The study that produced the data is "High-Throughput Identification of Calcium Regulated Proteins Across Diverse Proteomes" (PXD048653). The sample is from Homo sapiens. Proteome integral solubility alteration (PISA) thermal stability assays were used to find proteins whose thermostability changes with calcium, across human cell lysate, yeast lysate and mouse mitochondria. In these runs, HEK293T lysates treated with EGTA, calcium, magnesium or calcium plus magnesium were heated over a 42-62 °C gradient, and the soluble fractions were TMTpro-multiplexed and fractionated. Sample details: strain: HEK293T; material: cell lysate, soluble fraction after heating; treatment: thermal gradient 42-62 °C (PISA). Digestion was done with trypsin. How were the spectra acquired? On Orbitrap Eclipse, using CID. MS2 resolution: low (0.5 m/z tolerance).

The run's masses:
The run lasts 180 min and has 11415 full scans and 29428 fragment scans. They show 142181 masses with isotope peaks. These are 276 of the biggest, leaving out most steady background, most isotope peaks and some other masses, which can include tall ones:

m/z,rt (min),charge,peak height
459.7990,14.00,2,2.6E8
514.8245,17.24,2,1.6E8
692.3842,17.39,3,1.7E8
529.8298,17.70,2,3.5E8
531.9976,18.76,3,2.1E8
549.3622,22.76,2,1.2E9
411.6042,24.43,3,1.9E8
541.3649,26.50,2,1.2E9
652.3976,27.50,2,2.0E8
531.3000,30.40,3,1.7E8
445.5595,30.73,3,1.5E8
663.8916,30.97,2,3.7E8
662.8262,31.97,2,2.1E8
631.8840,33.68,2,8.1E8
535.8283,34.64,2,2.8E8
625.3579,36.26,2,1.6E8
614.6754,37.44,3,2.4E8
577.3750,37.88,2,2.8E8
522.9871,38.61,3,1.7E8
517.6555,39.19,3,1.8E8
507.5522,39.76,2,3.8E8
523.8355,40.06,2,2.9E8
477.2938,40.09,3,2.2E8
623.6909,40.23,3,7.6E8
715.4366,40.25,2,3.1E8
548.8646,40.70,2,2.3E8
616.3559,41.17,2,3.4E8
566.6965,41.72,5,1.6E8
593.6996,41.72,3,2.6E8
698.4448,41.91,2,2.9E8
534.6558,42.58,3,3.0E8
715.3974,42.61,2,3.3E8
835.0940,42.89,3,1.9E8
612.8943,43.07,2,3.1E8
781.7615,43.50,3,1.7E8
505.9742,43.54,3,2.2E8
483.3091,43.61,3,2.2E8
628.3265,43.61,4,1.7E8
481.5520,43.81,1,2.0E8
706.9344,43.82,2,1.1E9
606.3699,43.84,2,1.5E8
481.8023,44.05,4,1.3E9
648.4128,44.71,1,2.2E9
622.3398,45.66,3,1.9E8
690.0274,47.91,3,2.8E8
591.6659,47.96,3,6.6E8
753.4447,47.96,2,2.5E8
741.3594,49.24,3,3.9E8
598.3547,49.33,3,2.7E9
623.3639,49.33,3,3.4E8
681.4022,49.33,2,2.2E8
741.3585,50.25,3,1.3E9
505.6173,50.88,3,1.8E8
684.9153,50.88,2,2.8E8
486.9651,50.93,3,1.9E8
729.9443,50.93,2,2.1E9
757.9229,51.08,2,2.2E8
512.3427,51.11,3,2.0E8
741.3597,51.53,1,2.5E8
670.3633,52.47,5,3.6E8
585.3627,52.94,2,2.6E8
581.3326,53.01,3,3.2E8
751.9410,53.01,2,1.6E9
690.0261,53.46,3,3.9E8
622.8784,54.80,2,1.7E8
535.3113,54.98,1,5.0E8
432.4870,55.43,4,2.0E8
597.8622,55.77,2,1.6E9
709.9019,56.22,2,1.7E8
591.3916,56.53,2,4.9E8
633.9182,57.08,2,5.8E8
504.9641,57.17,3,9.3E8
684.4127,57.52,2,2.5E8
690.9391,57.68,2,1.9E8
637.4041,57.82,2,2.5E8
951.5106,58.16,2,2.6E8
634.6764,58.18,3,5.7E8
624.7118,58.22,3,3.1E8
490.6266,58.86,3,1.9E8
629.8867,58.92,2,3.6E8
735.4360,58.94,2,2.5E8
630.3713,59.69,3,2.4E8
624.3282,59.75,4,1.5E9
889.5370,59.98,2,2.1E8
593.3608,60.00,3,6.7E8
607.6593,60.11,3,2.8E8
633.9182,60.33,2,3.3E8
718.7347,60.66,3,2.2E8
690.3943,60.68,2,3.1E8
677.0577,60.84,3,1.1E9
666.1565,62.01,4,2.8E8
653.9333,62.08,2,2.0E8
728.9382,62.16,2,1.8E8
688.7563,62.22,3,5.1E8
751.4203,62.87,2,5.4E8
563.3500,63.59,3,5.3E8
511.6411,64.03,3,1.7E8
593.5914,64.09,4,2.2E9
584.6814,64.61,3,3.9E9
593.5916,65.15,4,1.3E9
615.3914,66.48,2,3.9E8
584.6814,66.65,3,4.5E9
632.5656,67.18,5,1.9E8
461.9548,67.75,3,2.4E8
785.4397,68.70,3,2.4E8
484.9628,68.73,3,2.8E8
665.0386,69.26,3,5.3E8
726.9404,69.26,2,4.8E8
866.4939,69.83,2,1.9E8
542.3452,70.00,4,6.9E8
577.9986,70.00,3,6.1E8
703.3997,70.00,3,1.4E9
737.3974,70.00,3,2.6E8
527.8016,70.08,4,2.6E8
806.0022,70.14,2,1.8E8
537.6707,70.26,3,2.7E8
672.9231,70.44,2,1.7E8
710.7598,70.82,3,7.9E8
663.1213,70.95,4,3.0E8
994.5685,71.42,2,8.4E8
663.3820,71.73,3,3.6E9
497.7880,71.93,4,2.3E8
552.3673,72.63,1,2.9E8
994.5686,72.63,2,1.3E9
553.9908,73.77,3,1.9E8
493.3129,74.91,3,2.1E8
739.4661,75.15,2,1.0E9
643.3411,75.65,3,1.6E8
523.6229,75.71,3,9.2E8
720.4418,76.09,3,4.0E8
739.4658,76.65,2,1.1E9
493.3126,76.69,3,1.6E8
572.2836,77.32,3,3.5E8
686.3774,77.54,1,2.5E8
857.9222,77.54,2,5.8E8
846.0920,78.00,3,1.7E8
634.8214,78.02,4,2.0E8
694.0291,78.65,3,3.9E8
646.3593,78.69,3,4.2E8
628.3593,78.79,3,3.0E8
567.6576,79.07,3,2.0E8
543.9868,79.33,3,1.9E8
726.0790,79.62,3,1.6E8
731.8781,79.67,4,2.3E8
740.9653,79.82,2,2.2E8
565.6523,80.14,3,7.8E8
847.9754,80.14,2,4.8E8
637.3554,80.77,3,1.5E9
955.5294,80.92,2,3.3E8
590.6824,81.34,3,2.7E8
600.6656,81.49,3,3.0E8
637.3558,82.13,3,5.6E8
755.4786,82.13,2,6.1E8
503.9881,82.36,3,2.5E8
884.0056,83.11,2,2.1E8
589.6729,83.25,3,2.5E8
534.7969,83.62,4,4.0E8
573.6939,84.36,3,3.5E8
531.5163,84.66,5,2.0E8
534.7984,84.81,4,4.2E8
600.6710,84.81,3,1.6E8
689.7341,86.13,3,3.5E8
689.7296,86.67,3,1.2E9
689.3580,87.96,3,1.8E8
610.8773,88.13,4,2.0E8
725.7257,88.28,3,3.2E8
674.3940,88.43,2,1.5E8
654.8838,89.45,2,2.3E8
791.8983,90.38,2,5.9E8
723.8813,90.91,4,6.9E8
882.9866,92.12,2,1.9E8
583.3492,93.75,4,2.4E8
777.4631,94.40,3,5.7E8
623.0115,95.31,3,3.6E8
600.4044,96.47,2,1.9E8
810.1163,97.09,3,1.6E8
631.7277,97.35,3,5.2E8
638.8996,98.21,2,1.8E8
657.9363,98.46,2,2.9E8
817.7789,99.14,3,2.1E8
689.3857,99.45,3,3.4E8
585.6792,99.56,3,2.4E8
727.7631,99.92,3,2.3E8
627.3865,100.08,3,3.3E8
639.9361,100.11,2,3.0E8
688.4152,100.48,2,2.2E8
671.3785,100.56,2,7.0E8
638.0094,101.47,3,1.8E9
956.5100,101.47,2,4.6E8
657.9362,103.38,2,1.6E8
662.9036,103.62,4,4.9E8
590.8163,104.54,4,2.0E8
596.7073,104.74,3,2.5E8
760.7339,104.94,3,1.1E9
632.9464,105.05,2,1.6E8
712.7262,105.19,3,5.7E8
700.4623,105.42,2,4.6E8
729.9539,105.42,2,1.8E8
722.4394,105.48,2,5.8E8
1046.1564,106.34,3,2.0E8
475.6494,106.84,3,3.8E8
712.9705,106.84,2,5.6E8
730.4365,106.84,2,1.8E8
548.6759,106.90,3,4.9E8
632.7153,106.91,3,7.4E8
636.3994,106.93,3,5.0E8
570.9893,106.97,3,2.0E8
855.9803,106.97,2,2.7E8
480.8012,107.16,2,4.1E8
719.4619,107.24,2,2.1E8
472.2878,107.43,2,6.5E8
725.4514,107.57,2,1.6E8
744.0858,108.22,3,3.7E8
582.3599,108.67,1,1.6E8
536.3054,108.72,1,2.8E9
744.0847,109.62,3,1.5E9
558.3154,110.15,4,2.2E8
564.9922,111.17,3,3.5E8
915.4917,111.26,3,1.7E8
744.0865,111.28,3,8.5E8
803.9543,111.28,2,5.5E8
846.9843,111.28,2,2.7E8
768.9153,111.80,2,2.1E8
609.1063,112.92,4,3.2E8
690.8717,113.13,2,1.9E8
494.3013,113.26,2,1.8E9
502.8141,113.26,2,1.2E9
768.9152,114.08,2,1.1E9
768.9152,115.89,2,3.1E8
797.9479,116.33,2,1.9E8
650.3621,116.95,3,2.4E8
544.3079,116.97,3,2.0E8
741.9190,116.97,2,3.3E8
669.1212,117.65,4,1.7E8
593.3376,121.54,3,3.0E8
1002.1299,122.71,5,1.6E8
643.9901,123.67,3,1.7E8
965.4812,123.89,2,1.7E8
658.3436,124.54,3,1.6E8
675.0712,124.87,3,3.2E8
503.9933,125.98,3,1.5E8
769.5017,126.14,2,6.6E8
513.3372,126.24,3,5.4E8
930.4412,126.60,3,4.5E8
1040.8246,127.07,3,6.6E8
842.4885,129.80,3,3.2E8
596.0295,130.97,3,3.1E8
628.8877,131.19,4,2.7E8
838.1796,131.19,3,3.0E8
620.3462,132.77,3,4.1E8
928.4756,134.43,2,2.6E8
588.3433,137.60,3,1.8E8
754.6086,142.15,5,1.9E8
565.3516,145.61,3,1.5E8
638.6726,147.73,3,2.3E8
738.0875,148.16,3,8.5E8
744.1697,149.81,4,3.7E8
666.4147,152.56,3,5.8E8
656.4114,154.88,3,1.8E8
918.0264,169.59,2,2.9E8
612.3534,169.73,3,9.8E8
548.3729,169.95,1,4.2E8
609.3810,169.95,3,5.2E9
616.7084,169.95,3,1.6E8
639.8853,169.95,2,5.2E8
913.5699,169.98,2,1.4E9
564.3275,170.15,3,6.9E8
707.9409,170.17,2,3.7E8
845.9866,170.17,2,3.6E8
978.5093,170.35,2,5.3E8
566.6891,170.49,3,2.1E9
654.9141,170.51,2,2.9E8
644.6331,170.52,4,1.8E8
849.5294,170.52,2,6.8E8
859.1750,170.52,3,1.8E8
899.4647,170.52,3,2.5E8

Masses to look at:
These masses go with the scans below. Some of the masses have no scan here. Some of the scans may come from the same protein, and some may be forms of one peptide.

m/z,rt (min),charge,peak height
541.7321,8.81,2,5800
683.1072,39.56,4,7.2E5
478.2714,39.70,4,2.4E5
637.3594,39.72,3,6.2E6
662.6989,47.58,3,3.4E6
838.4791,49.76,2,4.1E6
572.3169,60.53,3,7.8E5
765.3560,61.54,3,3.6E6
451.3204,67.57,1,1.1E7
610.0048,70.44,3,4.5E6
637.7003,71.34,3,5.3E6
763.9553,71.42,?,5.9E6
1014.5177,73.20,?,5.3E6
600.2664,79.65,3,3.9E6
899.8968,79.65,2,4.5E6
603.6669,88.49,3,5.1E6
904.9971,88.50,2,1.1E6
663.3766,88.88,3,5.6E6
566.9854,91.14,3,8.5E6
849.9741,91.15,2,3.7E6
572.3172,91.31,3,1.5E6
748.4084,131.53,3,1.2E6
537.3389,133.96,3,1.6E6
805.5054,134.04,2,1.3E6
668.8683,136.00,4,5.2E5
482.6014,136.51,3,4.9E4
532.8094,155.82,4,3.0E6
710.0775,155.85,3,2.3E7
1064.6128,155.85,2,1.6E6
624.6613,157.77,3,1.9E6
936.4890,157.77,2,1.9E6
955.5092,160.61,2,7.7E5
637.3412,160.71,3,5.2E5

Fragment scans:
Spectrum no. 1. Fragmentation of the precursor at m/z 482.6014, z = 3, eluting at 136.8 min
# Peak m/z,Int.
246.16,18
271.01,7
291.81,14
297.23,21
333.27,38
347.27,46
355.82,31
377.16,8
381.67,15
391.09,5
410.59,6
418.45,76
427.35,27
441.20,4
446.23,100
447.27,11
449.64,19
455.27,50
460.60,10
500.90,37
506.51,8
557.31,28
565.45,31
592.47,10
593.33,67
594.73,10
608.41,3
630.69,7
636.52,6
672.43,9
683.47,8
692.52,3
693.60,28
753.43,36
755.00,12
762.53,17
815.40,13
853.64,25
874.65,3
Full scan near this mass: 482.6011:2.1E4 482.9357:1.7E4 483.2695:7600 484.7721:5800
Candidate: [TMTpro]-IFQC[Carbamidomethyl]FLSAR - 0.99
Explained peaks:
246.16  y2 +AR
333.27  y3 +S
446.23  y4 +L
593.33  y5 +F
297.23  y5^2
753.43  y6 +C[Carbamidomethyl]
377.16  y6^2
441.20  y7^2 +Q
418.45  b1 +[TMTpro]-I
565.45  b2 +F
693.60  b3 +Q
853.64  b4 +C[Carbamidomethyl]
427.35  b4^2
500.90  b5^2 +F
557.31  b6^2 +L
636.52  b8^2 +SA
447.27  y4 isotope

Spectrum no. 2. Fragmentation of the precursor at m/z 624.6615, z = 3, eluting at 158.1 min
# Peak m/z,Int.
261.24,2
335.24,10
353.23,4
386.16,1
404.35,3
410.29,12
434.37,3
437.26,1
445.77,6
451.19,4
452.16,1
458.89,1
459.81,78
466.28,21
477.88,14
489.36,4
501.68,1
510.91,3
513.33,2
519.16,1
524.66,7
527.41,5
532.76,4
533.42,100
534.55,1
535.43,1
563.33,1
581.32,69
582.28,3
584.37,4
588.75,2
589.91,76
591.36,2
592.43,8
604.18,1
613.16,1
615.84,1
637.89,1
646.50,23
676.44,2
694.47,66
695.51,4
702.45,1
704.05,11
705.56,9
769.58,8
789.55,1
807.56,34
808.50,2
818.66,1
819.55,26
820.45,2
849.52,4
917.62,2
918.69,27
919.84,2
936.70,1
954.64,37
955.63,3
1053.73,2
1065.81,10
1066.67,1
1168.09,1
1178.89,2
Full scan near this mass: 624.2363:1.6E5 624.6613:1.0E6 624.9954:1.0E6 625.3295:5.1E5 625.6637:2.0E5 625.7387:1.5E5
Candidate: [TMTpro]-ETGLNVFLLDMC[Carbamidomethyl]R - 0.99
Explained peaks:
335.24  y2 +C[Carbamidomethyl]R
466.28  y3 +M
581.32  y4 +D
694.47  y5 +L
807.56  y6 +L
404.35  y6^2
954.64  y7 +F
477.88  y7^2
527.41  y8^2 +V
584.37  y9^2 +N
434.37  b1 +[TMTpro]-E
592.43  b3 +TG
705.56  b4 +L
819.55  b5 +N
410.29  b5^2
918.69  b6 +V
459.81  b6^2
1065.81  b7 +F
533.42  b7^2
1178.89  b8 +L
589.91  b8^2
646.50  b9^2 +L
704.05  b10^2 +D
769.58  b11^2 +M
849.52  b12^2 +C[Carbamidomethyl]
524.66  b7-H2O^2
582.28  y4 isotope
695.51  y5 isotope
808.50  y6 isotope
820.45  b5 isotope
919.84  b6 isotope
955.63  y7 isotope
1066.67  b7 isotope

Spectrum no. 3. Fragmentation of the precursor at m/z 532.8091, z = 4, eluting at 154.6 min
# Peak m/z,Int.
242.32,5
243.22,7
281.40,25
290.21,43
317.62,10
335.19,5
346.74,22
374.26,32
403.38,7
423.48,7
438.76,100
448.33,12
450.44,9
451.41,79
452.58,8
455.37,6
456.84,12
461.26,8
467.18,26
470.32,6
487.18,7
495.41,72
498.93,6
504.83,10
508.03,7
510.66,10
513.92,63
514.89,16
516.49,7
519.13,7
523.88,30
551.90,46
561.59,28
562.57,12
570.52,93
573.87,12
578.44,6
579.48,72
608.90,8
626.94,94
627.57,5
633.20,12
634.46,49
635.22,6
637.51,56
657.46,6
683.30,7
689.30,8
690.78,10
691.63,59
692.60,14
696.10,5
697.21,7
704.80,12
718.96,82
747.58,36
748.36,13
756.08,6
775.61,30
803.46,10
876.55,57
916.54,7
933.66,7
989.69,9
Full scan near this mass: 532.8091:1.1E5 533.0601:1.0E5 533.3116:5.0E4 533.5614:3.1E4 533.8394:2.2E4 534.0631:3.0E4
Candidate: [TMTpro]-EEALELINGYIQK[TMTpro] - 0.99
Explained peaks:
451.41  y1 +K[TMTpro]
579.48  y2 +Q
692.60  y3 +I
346.74  y3^2
456.84  y5^2 +GY
513.92  y6^2 +N
570.52  y7^2 +I
626.94  y8^2 +L
691.63  y9^2 +E
634.46  b3 +[TMTpro]-EEA
747.58  b4 +L
876.55  b5 +E
989.69  b6 +L
495.41  b6^2
551.90  b7^2 +I
608.90  b8^2 +N
637.51  b9^2 +G
718.96  b10^2 +Y
775.61  b11^2 +I
452.58  y1 isotope

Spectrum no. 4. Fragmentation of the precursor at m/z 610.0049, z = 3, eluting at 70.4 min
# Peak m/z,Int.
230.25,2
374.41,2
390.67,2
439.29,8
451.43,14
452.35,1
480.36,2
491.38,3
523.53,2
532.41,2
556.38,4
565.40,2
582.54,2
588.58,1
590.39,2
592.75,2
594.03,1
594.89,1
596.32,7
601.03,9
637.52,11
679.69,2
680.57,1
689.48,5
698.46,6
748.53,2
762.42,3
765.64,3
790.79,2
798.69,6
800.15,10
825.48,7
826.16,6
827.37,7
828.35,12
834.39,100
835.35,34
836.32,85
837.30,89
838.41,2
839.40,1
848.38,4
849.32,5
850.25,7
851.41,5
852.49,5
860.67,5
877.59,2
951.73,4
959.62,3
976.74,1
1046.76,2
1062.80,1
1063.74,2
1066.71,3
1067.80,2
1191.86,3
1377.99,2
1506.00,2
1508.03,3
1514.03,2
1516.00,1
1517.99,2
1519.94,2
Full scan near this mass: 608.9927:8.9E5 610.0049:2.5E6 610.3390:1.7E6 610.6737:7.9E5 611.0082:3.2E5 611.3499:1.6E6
Candidate: [TMTpro]-WDRDVSQWK[TMTpro] - 0.99
Explained peaks:
451.43  y1 +K[TMTpro]
637.52  y2 +W
765.64  y3 +Q
951.73  y5 +VS
1066.71  y6 +D
491.38  b1 +[TMTpro]-W
762.42  b3 +DR
877.59  b4 +D
439.29  b4^2
1063.74  b6 +VS
532.41  b6^2
1191.86  b7 +Q
596.32  b7^2
689.48  b8^2 +W
959.62  b5-NH3
452.35  y1 isotope
1067.80  y6 isotope

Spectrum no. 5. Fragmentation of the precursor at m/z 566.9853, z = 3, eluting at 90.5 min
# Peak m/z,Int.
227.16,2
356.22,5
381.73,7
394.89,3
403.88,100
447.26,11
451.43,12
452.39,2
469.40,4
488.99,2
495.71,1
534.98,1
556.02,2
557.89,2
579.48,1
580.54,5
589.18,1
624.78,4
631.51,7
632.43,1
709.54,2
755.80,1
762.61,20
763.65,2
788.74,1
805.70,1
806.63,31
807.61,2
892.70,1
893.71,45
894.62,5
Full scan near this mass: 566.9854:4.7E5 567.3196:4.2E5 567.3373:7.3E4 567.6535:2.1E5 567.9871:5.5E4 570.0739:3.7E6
Candidate: [TMTpro]-VLNMMPEEK[TMTpro] - 0.99
Explained peaks:
451.43  y1 +K[TMTpro]
580.54  y2 +E
709.54  y3 +E
806.63  y4 +P
403.88  y4^2
469.40  y5^2 +M
631.51  b3 +[TMTpro]-VLN
762.61  b4 +M
381.73  b4^2
893.71  b5 +M
447.26  b5^2
394.89  y4-H2O^2
452.39  y1 isotope
632.43  b3 isotope
763.65  b4 isotope
807.61  y4 isotope
894.62  b5 isotope

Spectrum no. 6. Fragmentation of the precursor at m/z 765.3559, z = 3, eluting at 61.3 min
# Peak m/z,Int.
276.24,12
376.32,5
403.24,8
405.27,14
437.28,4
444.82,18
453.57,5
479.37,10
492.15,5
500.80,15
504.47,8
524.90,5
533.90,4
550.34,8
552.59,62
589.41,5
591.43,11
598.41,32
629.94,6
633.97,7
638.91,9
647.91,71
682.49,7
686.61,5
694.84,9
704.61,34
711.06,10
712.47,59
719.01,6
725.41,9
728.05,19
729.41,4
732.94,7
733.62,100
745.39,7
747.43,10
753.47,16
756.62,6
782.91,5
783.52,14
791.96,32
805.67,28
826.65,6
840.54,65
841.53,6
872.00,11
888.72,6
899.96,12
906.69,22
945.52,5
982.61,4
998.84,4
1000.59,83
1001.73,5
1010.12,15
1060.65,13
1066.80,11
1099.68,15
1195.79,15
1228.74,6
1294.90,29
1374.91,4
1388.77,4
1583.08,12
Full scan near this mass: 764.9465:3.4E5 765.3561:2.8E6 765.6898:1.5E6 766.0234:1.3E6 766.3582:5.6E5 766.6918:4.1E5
Candidate: [TMTpro]-AQSLTTC[Carbamidomethyl]EVC[Carbamidomethyl]GAC[Carbamidomethyl]FETR - 0.99
Explained peaks:
276.24  y2 +TR
405.27  y3 +E
552.59  y4 +F
712.47  y5 +C[Carbamidomethyl]
783.52  y6 +A
840.54  y7 +G
1000.59  y8 +C[Carbamidomethyl]
500.80  y8^2
1099.68  y9 +V
550.34  y9^2
1228.74  y10 +E
1388.77  y11 +C[Carbamidomethyl]
694.84  y11^2
745.39  y12^2 +T
376.32  b1 +[TMTpro]-A
504.47  b2 +Q
591.43  b3 +S
704.61  b4 +L
805.67  b5 +T
906.69  b6 +T
1066.80  b7 +C[Carbamidomethyl]
1195.79  b8 +E
598.41  b8^2
1294.90  b9 +V
647.91  b9^2
728.05  b10^2 +C[Carbamidomethyl]
756.62  b11^2 +G
791.96  b12^2 +A
872.00  b13^2 +C[Carbamidomethyl]
945.52  b14^2 +F
1010.12  b15^2 +E
1060.65  b16^2 +T
982.61  y8-H2O
686.61  b4-H2O
888.72  b6-H2O
589.41  b8-H2O^2
638.91  b9-H2O^2
719.01  b10-H2O^2
747.43  b11-H2O^2
841.53  y7 isotope
1001.73  y8 isotope

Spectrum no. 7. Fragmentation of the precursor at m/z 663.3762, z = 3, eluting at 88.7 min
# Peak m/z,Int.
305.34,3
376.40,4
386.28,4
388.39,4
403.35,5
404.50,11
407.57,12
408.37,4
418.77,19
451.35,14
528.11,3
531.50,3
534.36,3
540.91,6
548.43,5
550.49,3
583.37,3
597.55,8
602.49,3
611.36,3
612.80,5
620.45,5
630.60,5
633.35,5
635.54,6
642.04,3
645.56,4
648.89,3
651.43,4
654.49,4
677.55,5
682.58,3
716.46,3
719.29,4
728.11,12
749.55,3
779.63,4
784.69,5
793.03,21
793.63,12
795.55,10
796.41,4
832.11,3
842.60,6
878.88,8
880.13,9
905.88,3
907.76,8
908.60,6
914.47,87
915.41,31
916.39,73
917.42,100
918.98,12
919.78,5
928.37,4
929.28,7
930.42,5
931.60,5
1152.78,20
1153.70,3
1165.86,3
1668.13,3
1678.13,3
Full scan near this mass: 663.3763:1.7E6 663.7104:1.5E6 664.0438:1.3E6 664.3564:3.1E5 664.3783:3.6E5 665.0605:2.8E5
Candidate: [TMTpro]-VK[TMTpro]PFIC[Carbamidomethyl]TMPMR - 0.99
Explained peaks:
403.35  y3 +PMR
534.36  y4 +M
635.54  y5 +T
795.55  y6 +C[Carbamidomethyl]
1152.78  y9 +PFI
793.03  y10^2 +K[TMTpro]
404.50  b1 +[TMTpro]-V
418.77  b2^2 +K[TMTpro]
597.55  b5^2 +PFI
677.55  b6^2 +C[Carbamidomethyl]
728.11  b7^2 +T
907.76  b10^2 +MPM
376.40  a1
905.88  a3
796.41  y6 isotope
1153.70  y9 isotope

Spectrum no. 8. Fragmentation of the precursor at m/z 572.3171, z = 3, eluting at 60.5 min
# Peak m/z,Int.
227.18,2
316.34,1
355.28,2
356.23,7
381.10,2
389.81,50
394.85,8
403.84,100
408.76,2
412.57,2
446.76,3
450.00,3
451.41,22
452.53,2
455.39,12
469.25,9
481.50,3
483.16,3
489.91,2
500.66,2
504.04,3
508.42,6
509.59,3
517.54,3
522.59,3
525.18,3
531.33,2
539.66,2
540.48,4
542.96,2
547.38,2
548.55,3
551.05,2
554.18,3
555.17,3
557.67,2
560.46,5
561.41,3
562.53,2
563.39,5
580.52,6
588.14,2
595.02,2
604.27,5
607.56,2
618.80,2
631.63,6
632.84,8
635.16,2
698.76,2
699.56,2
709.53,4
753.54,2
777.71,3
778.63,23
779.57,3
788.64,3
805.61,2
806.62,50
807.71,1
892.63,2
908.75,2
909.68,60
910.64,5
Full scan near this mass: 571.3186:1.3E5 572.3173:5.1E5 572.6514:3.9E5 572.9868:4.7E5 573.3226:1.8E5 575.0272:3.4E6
Compared with scan 5, this peptide measures about 16.00 Da heavier. The peaks in common include scan 5's b3, y1, y2, y3, y4, y4^2 and y5^2. Moved by the same mass, divided by the ion's charge: that scan's b4 to 778.63, b4^2 to 389.81, b5 to 909.68, b5^2 to 455.39.
Candidate: [TMTpro]-VLNM[Oxidation]MPEEK[TMTpro] - 0.99
Explained peaks:
451.41  y1 +K[TMTpro]
580.52  y2 +E
709.53  y3 +E
806.62  y4 +P
403.84  y4^2
469.25  y5^2 +M
517.54  b2 +[TMTpro]-VL
631.63  b3 +N
778.63  b4 +M[Oxidation]
389.81  b4^2
909.68  b5 +M
455.39  b5^2
504.04  b6^2 +P
632.84  b8^2 +EE
394.85  y4-H2O^2
452.53  y1 isotope
779.57  b4 isotope
807.71  y4 isotope
910.64  b5 isotope

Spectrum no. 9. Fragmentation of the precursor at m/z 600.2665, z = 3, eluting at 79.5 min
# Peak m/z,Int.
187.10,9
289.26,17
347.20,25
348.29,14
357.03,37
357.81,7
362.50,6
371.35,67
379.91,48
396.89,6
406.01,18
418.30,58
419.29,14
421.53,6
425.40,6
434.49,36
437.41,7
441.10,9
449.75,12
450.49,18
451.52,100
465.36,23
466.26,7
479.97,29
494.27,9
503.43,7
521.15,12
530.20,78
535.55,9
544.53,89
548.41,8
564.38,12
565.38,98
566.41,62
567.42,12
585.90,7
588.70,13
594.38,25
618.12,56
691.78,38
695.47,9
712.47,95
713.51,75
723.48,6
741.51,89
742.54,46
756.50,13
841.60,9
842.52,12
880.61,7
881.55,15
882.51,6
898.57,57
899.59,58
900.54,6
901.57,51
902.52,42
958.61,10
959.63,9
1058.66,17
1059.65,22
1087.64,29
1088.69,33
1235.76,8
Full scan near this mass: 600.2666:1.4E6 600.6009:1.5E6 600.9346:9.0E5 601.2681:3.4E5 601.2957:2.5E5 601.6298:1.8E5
Candidate: [TMTpro]-C[Carbamidomethyl]EFC[Carbamidomethyl]GEFFENR - 0.99
Explained peaks:
289.26  y2 +NR
418.30  y3 +E
565.38  y4 +F
712.47  y5 +F
357.03  y5^2
841.60  y6 +E
421.53  y6^2
898.57  y7 +G
449.75  y7^2
1058.66  y8 +C[Carbamidomethyl]
530.20  y8^2
465.36  b1 +[TMTpro]-C[Carbamidomethyl]
594.38  b2 +E
741.51  b3 +F
901.57  b4 +C[Carbamidomethyl]
451.52  b4^2
958.61  b5 +G
479.97  b5^2
1087.64  b6 +E
544.53  b6^2
618.12  b7^2 +F
691.78  b8^2 +F
548.41  y4-NH3
695.47  y5-NH3
880.61  y7-H2O
881.55  y7-NH3
723.48  b3-H2O
535.55  b6-H2O^2
437.41  a1
419.29  y3 isotope
466.26  b1 isotope
742.54  b3 isotope
882.51  y7-NH3 isotope

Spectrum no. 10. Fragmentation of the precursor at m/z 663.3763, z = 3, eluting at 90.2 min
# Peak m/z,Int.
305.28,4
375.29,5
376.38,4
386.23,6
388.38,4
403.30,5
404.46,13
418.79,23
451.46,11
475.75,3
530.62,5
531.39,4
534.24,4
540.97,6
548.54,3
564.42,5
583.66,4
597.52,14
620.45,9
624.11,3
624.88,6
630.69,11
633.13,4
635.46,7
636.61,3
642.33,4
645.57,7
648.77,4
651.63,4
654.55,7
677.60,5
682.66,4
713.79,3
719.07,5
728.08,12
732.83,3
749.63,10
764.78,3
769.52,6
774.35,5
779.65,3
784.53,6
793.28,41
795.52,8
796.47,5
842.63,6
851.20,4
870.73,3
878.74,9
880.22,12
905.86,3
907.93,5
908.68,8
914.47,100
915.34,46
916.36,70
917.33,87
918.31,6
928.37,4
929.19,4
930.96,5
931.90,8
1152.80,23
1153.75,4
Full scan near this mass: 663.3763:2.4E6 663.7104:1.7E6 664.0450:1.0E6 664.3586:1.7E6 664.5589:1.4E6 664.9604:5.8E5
Same precursor as scan 7, but 2 min later. Shared peaks include that scan's b5^2, b6^2, b7^2, y3, y5, y6, y9 and y10^2.
Candidate: [TMTpro]-VK[TMTpro]PFIC[Carbamidomethyl]TMPMR - 0.99
Explained peaks:
403.30  y3 +PMR
635.46  y5 +TM
795.52  y6 +C[Carbamidomethyl]
908.68  y7 +I
1152.80  y9 +PF
793.28  y10^2 +K[TMTpro]
404.46  b1 +[TMTpro]-V
418.79  b2^2 +K[TMTpro]
540.97  b4^2 +PF
597.52  b5^2 +I
677.60  b6^2 +C[Carbamidomethyl]
728.08  b7^2 +T
905.86  a3
636.61  y5 isotope
796.47  y6 isotope
1153.75  y9 isotope

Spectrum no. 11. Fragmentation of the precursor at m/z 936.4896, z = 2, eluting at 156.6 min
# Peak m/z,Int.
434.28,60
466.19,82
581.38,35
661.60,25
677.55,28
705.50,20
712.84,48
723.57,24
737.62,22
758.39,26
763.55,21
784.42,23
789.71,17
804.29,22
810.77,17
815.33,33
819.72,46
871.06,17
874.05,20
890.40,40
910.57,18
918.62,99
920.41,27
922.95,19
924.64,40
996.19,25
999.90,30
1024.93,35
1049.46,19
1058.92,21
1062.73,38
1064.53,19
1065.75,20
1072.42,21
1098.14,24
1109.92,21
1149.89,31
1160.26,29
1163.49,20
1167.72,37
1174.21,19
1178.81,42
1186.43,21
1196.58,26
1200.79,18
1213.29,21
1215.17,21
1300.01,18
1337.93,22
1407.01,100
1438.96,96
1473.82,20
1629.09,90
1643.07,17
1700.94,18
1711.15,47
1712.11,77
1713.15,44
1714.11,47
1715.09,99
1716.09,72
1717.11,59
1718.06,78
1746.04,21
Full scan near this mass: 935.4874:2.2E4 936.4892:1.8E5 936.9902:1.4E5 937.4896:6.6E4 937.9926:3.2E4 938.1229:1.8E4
Same neutral mass as scan 2, in a different charge state, but 2 min earlier. The peaks in common include that scan's b1, b4, b5, b6, b7, b8, y3 and y4.
Candidate: [TMTpro]-ETGLNVFLLDMC[Carbamidomethyl]R - 0.99
Explained peaks:
466.19  y3 +MC[Carbamidomethyl]R
581.38  y4 +D
1167.72  y9
1337.93  y11 +GL
1438.96  y12 +T
434.28  b1 +[TMTpro]-E
705.50  b4 +TGL
819.72  b5 +N
918.62  b6 +V
1065.75  b7 +F
1178.81  b8 +L
1407.01  b10 +LD
677.55  a4 or y5-NH3

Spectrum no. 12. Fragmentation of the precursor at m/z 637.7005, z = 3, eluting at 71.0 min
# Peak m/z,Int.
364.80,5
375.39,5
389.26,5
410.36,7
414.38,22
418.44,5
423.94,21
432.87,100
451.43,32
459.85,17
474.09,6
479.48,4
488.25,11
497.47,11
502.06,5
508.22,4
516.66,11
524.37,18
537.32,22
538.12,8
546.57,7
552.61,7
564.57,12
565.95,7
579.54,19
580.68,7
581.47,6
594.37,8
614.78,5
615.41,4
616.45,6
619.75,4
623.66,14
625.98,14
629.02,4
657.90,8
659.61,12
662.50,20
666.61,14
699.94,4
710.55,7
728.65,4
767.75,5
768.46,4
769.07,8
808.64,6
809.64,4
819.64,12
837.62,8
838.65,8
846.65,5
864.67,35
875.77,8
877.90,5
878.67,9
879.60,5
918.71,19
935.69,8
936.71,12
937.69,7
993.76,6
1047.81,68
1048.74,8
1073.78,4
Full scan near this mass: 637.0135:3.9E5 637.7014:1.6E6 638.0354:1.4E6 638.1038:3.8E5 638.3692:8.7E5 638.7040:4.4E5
Candidate: [TMTpro]-LQIC[Carbamidomethyl]VEPTSQK[TMTpro] - 0.99
Explained peaks:
451.43  y1 +K[TMTpro]
579.54  y2 +Q
666.61  y3 +S
767.75  y4 +T
864.67  y5 +P
432.87  y5^2
993.76  y6 +E
497.47  y6^2
418.44  b1 +[TMTpro]-L
546.57  b2 +Q
659.61  b3 +I
819.64  b4 +C[Carbamidomethyl]
918.71  b5 +V
459.85  b5^2
1047.81  b6 +E
524.37  b6^2
623.66  b8^2 +PT
846.65  y5-H2O
423.94  y5-H2O^2
580.68  y2 isotope
1048.74  b6 isotope

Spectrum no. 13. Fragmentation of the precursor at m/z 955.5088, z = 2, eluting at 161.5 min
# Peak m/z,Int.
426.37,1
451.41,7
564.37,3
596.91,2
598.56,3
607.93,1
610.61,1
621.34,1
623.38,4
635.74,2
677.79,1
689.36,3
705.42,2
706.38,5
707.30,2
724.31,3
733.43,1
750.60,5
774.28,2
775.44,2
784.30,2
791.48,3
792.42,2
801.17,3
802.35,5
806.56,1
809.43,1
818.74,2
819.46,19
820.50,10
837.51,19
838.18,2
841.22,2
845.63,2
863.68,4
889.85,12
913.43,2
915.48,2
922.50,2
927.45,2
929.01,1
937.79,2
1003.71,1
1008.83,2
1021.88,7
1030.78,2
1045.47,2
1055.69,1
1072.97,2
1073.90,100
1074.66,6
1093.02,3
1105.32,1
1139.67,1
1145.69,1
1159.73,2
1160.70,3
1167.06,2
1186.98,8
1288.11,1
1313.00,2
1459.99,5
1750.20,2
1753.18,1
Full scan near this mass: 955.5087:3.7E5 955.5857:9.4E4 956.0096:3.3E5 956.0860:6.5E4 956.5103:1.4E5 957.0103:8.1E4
Candidate: NDYDDTIPILDALK[TMTpro] - 0.99
Explained peaks:
451.41  y1 +K[TMTpro]
564.37  y2 +L
635.74  y3 +A
750.60  y4 +D
863.68  y5 +L
1073.90  y7 +PI
1186.98  y8 +I
841.22  y12^2
623.38  b5
724.31  b6 +T
837.51  b7 +I
1160.70  b10 +PIL
1459.99  b13 +DAL
889.85  y13-H2O^2
706.38  b6-H2O
819.46  b7-H2O

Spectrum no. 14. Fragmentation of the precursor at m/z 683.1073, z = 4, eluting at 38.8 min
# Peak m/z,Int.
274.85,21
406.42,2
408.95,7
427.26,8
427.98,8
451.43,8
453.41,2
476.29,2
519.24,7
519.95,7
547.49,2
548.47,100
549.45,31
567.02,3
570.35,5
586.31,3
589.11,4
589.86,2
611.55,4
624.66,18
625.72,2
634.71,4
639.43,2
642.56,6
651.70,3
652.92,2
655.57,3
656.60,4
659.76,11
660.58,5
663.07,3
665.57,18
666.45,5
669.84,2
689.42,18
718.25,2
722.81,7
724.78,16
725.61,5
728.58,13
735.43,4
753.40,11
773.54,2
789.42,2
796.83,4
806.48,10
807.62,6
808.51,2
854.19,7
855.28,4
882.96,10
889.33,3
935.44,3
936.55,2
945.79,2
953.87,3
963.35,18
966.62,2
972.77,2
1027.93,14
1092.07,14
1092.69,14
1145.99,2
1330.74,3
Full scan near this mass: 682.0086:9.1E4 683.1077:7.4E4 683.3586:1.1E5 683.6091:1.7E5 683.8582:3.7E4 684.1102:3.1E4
Candidate: [TMTpro]-TPPPRPSPLEAGSDGC[Carbamidomethyl]EEPK[TMTpro] - 0.99
Explained peaks:
451.43  y1 +K[TMTpro]
548.47  y2 +P
274.85  y2^2
806.48  y4 +EE
966.62  y5 +C[Carbamidomethyl]
406.42  b1 +[TMTpro]-T
427.26  b5^2
624.66  b9^2
724.78  b11^2 +EA
753.40  b12^2 +G
854.19  b14^2 +SD
882.96  b15^2 +G
549.45  y2 isotope
807.62  y4 isotope

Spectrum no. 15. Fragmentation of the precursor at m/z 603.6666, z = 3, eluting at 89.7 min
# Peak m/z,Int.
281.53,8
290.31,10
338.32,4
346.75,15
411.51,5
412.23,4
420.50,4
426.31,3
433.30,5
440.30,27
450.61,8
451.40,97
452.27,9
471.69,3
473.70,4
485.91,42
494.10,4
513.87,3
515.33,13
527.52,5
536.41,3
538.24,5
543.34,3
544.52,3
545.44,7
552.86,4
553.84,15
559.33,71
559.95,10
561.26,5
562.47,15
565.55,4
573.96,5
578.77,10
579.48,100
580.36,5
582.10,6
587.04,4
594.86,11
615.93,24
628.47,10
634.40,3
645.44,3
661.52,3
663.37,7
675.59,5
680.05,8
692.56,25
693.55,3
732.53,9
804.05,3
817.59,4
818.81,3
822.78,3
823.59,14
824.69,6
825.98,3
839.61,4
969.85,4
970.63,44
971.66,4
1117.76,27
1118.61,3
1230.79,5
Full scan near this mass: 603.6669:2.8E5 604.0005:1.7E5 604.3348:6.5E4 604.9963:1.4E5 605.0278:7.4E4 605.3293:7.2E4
Candidate: [TMTpro]-QTEC[Carbamidomethyl]FFLQK[TMTpro] - 0.99
Explained peaks:
451.40  y1 +K[TMTpro]
579.48  y2 +Q
290.31  y2^2
692.56  y3 +L
346.75  y3^2
839.61  y4 +F
420.50  y4^2
494.10  y5^2 +F
573.96  y6^2 +C[Carbamidomethyl]
433.30  b1 +[TMTpro]-Q
823.59  b4 +TEC[Carbamidomethyl]
970.63  b5 +F
485.91  b5^2
1117.76  b6 +F
559.33  b6^2
1230.79  b7 +L
615.93  b7^2
562.47  y2-NH3
675.59  y3-NH3
645.44  b3-H2O
452.27  y1 isotope
580.36  y2 isotope
693.55  y3 isotope
824.69  b4 isotope
971.66  b5 isotope
1118.61  b6 isotope

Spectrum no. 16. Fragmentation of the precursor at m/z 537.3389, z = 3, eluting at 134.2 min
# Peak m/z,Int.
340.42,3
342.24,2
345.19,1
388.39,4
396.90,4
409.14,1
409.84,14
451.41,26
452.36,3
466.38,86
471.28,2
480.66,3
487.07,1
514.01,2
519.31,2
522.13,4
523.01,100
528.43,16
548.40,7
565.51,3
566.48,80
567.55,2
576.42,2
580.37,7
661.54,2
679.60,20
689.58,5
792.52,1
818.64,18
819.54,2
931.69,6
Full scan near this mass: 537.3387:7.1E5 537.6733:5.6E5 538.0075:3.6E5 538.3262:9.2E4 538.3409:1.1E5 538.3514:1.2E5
Candidate: [TMTpro]-SLAIELLDK[TMTpro] - 0.99
Explained peaks:
451.41  y1 +K[TMTpro]
566.48  y2 +D
679.60  y3 +L
340.42  y3^2
396.90  y4^2 +L
576.42  b3 +[TMTpro]-SLA
689.58  b4 +I
818.64  b5 +E
409.84  b5^2
931.69  b6 +L
466.38  b6^2
523.01  b7^2 +L
580.37  b8^2 +D
567.55  y2 isotope
819.54  b5 isotope

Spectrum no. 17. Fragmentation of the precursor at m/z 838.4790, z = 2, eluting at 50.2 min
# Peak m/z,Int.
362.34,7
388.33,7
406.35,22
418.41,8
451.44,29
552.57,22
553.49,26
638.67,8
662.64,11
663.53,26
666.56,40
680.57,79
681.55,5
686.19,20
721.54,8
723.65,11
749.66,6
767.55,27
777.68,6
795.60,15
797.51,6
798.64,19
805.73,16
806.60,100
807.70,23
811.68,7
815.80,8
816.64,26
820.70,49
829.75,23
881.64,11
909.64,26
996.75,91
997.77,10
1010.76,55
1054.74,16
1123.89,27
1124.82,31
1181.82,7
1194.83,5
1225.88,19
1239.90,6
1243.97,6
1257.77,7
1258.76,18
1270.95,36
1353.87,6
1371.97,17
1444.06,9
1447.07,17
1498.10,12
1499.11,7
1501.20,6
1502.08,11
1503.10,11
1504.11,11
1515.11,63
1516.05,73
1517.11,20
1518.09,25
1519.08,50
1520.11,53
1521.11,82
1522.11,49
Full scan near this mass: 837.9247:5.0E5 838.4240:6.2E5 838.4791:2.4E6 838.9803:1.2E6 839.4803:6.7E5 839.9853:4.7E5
Candidate: [TMTpro]-TFLTNDQTK[TMTpro] - 0.99
Explained peaks:
451.44  y1 +K[TMTpro]
552.57  y2 +T
680.57  y3 +Q
795.60  y4 +D
909.64  y5 +N
1010.76  y6 +T
1123.89  y7 +L
1270.95  y8 +F
406.35  b1 +[TMTpro]-T
553.49  b2 +F
666.56  b3 +L
767.55  b4 +T
881.64  b5 +N
996.75  b6 +D
1124.82  b7 +Q
1225.88  b8 +T
662.64  y3-H2O
663.53  y3-NH3
777.68  y4-H2O
749.66  b4-H2O
638.67  a3
829.75  precursor-H2O^2
681.55  y3 isotope
997.77  b6 isotope

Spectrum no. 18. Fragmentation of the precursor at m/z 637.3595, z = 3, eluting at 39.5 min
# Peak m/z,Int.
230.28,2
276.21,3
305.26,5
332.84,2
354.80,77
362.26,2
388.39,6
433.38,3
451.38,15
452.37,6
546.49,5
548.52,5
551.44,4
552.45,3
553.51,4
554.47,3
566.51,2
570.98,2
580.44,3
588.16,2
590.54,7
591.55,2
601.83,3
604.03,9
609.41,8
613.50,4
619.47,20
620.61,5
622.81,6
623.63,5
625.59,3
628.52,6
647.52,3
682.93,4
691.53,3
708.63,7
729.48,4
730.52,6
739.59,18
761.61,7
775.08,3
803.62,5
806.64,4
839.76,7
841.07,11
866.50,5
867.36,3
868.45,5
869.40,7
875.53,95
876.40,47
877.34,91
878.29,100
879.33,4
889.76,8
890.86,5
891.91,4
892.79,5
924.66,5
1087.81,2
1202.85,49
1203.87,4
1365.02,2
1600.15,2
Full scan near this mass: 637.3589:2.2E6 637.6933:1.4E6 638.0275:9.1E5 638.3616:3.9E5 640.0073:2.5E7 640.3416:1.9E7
Candidate: [TMTpro]-GALTGGYYDTRK[TMTpro] - 0.99
Explained peaks:
451.38  y1 +K[TMTpro]
708.63  y3 +TR
354.80  y3^2
604.03  y7^2
1365.02  y9 +TG
682.93  y9^2
739.59  y10^2 +L
775.08  y11^2 +A
362.26  b1 +[TMTpro]-G
433.38  b2 +A
546.49  b3 +L
647.52  b4 +T
761.61  b6 +GG
924.66  b7 +Y
1087.81  b8 +Y
1202.85  b9 +D
590.54  y2-NH3
691.53  y3-NH3
806.64  y4-NH3
619.47  a4
452.37  y1 isotope
591.55  y2-NH3 isotope
1203.87  b9 isotope

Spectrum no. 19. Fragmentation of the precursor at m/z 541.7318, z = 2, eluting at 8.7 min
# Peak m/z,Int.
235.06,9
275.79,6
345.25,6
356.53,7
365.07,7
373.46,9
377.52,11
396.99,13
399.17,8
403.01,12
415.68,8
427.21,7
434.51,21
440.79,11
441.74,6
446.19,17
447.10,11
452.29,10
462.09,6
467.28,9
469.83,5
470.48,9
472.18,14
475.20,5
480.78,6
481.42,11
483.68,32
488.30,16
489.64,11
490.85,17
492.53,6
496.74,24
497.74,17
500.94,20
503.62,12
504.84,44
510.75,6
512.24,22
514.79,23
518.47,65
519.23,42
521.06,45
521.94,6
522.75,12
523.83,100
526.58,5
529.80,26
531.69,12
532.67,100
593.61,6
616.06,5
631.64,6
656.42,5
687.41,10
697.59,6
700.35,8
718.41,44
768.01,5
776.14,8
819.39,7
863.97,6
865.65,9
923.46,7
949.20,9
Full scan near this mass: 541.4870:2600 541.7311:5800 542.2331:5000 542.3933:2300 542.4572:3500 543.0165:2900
Candidate: no peptide assigned

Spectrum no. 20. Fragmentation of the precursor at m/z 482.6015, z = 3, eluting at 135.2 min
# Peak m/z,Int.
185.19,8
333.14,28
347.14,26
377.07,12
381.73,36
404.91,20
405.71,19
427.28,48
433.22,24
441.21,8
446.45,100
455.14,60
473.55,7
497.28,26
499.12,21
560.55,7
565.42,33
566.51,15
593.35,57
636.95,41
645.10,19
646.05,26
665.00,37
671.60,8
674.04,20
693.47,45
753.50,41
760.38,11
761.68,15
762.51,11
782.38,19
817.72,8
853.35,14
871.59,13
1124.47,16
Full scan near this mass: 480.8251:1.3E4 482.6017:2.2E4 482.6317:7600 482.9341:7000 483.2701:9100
Same precursor as scan 1, but 2 min earlier. The peaks in common include scan 1's b4, b4^2, y3, y4, y5, y6, y6^2 and y7^2.
Candidate: [TMTpro]-IFQC[Carbamidomethyl]FLSAR - 0.99
Explained peaks:
333.14  y3 +SAR
446.45  y4 +L
593.35  y5 +F
753.50  y6 +C[Carbamidomethyl]
377.07  y6^2
441.21  y7^2 +Q
565.42  b2 +[TMTpro]-IF
693.47  b3 +Q
853.35  b4 +C[Carbamidomethyl]
427.28  b4^2
566.51  b2 isotope

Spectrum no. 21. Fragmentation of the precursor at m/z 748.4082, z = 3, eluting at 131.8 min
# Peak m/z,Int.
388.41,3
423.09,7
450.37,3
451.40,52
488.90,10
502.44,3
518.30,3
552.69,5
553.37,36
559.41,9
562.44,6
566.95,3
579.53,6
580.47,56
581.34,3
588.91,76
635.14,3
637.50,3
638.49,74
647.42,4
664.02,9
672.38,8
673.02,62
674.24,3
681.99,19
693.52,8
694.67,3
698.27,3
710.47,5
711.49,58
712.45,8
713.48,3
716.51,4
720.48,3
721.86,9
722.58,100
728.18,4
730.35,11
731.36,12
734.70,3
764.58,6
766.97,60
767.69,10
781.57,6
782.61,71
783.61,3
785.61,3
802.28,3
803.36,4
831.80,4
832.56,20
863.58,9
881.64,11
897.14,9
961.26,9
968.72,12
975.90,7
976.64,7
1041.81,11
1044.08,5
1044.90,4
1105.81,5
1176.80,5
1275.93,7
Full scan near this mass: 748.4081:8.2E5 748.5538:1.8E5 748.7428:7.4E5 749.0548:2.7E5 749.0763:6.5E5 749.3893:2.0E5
Candidate: [TMTpro]-EAAASEIEAVSVAMEK[TMTpro] - 0.99
Explained peaks:
451.40  y1 +K[TMTpro]
580.47  y2 +E
711.49  y3 +M
782.61  y4 +A
881.64  y5 +V
968.72  y6 +S
647.42  b4
863.58  b6 +SE
976.64  b7 +I
488.90  b7^2
1105.81  b8 +E
553.37  b8^2
1176.80  b9 +A
588.91  b9^2
1275.93  b10 +V
638.49  b10^2
731.36  b12^2 +SV
766.97  b13^2 +A
832.56  b14^2 +M
562.44  y2-H2O
693.52  y3-H2O
764.58  y4-H2O
559.41  b3-NH3
716.51  b5-H2O
673.02  b11-H2O^2
722.58  b12-H2O^2
681.99  b11^2 or y10-H2O^2
581.34  y2 isotope
694.67  y3-H2O isotope
712.45  y3 isotope
783.61  y4 isotope

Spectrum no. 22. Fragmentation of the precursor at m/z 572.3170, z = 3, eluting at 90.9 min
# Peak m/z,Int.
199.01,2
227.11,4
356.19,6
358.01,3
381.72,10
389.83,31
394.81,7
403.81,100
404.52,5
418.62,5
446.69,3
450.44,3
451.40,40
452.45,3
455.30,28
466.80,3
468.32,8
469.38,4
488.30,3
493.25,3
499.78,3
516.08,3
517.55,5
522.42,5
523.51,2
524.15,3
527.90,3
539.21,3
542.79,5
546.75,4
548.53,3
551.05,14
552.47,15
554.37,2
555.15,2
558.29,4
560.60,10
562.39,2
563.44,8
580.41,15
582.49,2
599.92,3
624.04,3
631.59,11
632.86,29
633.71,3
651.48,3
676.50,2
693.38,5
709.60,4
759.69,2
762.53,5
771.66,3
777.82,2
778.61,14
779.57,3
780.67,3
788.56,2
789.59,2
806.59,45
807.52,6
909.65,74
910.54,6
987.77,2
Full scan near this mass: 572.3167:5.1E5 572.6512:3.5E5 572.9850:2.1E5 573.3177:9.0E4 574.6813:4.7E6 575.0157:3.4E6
Same precursor as scan 8, but 30 min later. The peaks in common include that scan's b5, b5^2, b8^2, y1, y2, y3, y4 and y4^2.
Candidate: [TMTpro]-VLNM[Oxidation]MPEEK[TMTpro] - 0.80; alternatively [TMTpro]-VLNMM[Oxidation]PEEK[TMTpro] - 0.20
Localization is not certain.
Explained peaks, taking the likeliest candidate:
451.40  y1 +K[TMTpro]
580.41  y2 +E
709.60  y3 +E
806.59  y4 +P
403.81  y4^2
599.92  y7^2 +NM[Oxidation]M
404.52  b1 +[TMTpro]-V
517.55  b2 +L
631.59  b3 +N
778.61  b4 +M[Oxidation]
389.83  b4^2
909.65  b5 +M
455.30  b5^2
632.86  b8^2 +PEE
563.44  y2-NH3
452.45  y1 isotope
779.57  b4 isotope
807.52  y4 isotope
910.54  b5 isotope

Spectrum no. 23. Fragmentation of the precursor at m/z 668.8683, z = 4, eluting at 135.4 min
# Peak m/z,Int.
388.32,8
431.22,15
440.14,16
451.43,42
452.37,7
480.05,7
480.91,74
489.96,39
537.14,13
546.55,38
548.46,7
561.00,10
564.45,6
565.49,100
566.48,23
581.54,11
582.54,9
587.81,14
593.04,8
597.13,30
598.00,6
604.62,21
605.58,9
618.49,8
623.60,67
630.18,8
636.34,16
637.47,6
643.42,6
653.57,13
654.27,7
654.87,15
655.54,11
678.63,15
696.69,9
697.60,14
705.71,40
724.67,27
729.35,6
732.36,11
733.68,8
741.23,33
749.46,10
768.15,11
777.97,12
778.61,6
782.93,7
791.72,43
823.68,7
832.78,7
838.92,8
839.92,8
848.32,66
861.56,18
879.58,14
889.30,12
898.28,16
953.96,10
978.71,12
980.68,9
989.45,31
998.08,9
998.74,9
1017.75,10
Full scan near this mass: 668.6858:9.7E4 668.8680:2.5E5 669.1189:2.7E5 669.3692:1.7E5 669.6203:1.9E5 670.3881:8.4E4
Candidate: [TMTpro]-ETEGGTVLTATTSELEAINK[TMTpro] - 0.99
Explained peaks:
451.43  y1 +K[TMTpro]
565.49  y2 +N
678.63  y3 +I
749.46  y4 +A
561.00  y7^2 +ELE
604.62  y8^2 +S
705.71  y10^2 +TT
741.23  y11^2 +A
791.72  y12^2 +T
848.32  y13^2 +L
778.61  b5
879.58  b6 +T
978.71  b7 +V
733.68  b12^2
998.08  b17^2
548.46  y2-NH3
623.60  b10-H2O^2
724.67  b12-H2O^2
768.15  b13-H2O^2
989.45  b17-H2O^2
861.56  b6-H2O or y5-NH3
452.37  y1 isotope
566.48  y2 isotope

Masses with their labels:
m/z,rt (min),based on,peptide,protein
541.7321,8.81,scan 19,unknown,-
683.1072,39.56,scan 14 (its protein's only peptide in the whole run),[TMTpro]-TPPPRPSPLEAGSDGC[Carbamidomethyl]EEPK[TMTpro],SPINDOC (rests on one peptide)
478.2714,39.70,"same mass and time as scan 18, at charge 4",[TMTpro]-GALTGGYYDTRK[TMTpro],SMC3
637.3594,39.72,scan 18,[TMTpro]-GALTGGYYDTRK[TMTpro],SMC3
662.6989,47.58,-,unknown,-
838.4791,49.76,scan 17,[TMTpro]-TFLTNDQTK[TMTpro],RANBP2 (or a close relative)
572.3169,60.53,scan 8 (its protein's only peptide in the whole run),[TMTpro]-VLNM[Oxidation]MPEEK[TMTpro],NUDT16L1 (rests on one peptide)
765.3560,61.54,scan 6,[TMTpro]-AQSLTTC[Carbamidomethyl]EVC[Carbamidomethyl]GAC[Carbamidomethyl]FETR,WIZ
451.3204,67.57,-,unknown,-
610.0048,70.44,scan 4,[TMTpro]-WDRDVSQWK[TMTpro],RANBP2
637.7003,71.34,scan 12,[TMTpro]-LQIC[Carbamidomethyl]VEPTSQK[TMTpro],MALT1
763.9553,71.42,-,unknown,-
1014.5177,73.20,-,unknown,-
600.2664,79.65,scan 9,[TMTpro]-C[Carbamidomethyl]EFC[Carbamidomethyl]GEFFENR,WIZ
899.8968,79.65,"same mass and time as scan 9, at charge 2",[TMTpro]-C[Carbamidomethyl]EFC[Carbamidomethyl]GEFFENR,WIZ
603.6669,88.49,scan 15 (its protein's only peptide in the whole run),[TMTpro]-QTEC[Carbamidomethyl]FFLQK[TMTpro],MED28 (rests on one peptide)
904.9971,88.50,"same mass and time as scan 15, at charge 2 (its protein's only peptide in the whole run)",[TMTpro]-QTEC[Carbamidomethyl]FFLQK[TMTpro],MED28 (rests on one peptide)
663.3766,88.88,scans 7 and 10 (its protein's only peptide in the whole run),[TMTpro]-VK[TMTpro]PFIC[Carbamidomethyl]TMPMR,CFAP20 (rests on one peptide)
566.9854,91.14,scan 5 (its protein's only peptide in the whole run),[TMTpro]-VLNMMPEEK[TMTpro],NUDT16L1 (rests on one peptide)
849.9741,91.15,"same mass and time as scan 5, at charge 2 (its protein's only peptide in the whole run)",[TMTpro]-VLNMMPEEK[TMTpro],NUDT16L1 (rests on one peptide)
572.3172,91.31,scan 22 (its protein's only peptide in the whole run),[TMTpro]-VLNM[Oxidation]MPEEK[TMTpro] (site uncertain),NUDT16L1 (rests on one peptide)
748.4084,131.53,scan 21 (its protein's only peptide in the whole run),[TMTpro]-EAAASEIEAVSVAMEK[TMTpro],ERCC5 (rests on one peptide)
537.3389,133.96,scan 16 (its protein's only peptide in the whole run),[TMTpro]-SLAIELLDK[TMTpro],MAP4K3 (rests on one peptide)
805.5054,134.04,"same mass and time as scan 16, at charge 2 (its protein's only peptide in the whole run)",[TMTpro]-SLAIELLDK[TMTpro],MAP4K3 (rests on one peptide)
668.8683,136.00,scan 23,[TMTpro]-ETEGGTVLTATTSELEAINK[TMTpro],SMC3
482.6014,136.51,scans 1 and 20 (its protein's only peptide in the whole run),[TMTpro]-IFQC[Carbamidomethyl]FLSAR,HERC1 (rests on one peptide)
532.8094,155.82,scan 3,[TMTpro]-EEALELINGYIQK[TMTpro],PIN1
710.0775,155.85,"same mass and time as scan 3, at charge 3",[TMTpro]-EEALELINGYIQK[TMTpro],PIN1
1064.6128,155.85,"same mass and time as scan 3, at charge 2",[TMTpro]-EEALELINGYIQK[TMTpro],PIN1
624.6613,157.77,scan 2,[TMTpro]-ETGLNVFLLDMC[Carbamidomethyl]R,MALT1
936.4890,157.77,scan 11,[TMTpro]-ETGLNVFLLDMC[Carbamidomethyl]R,MALT1
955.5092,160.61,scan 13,NDYDDTIPILDALK[TMTpro],MALT1
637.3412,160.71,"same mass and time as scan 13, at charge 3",NDYDDTIPILDALK[TMTpro],MALT1

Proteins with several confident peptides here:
- Scans 2, 11, 12 and 13: 3 peptides of Mucosa-associated lymphoid tissue lymphoma translocation protein 1 (MALT1, Q9UDY8). These scans cover residues 227-237, 453-465 and 468-481 of its 824 residues.
- Scans 4 and 17: 2 peptides of E3 SUMO-protein ligase RanBP2 (RANBP2, P49792). These scans cover residues 2182-2190 and 2943-2951 of its 3224 residues. 1 of the peptides could also come from a close relative.
- Scans 6 and 9: 2 peptides of Protein Wiz (WIZ, O95785). These scans cover residues 866-882 and 1045-1055 of its 1651 residues.
- Scans 18 and 23: 2 peptides of Structural maintenance of chromosomes protein 3 (SMC3, Q9UQE7). These scans cover residues 662-673 and 852-871 of its 1217 residues.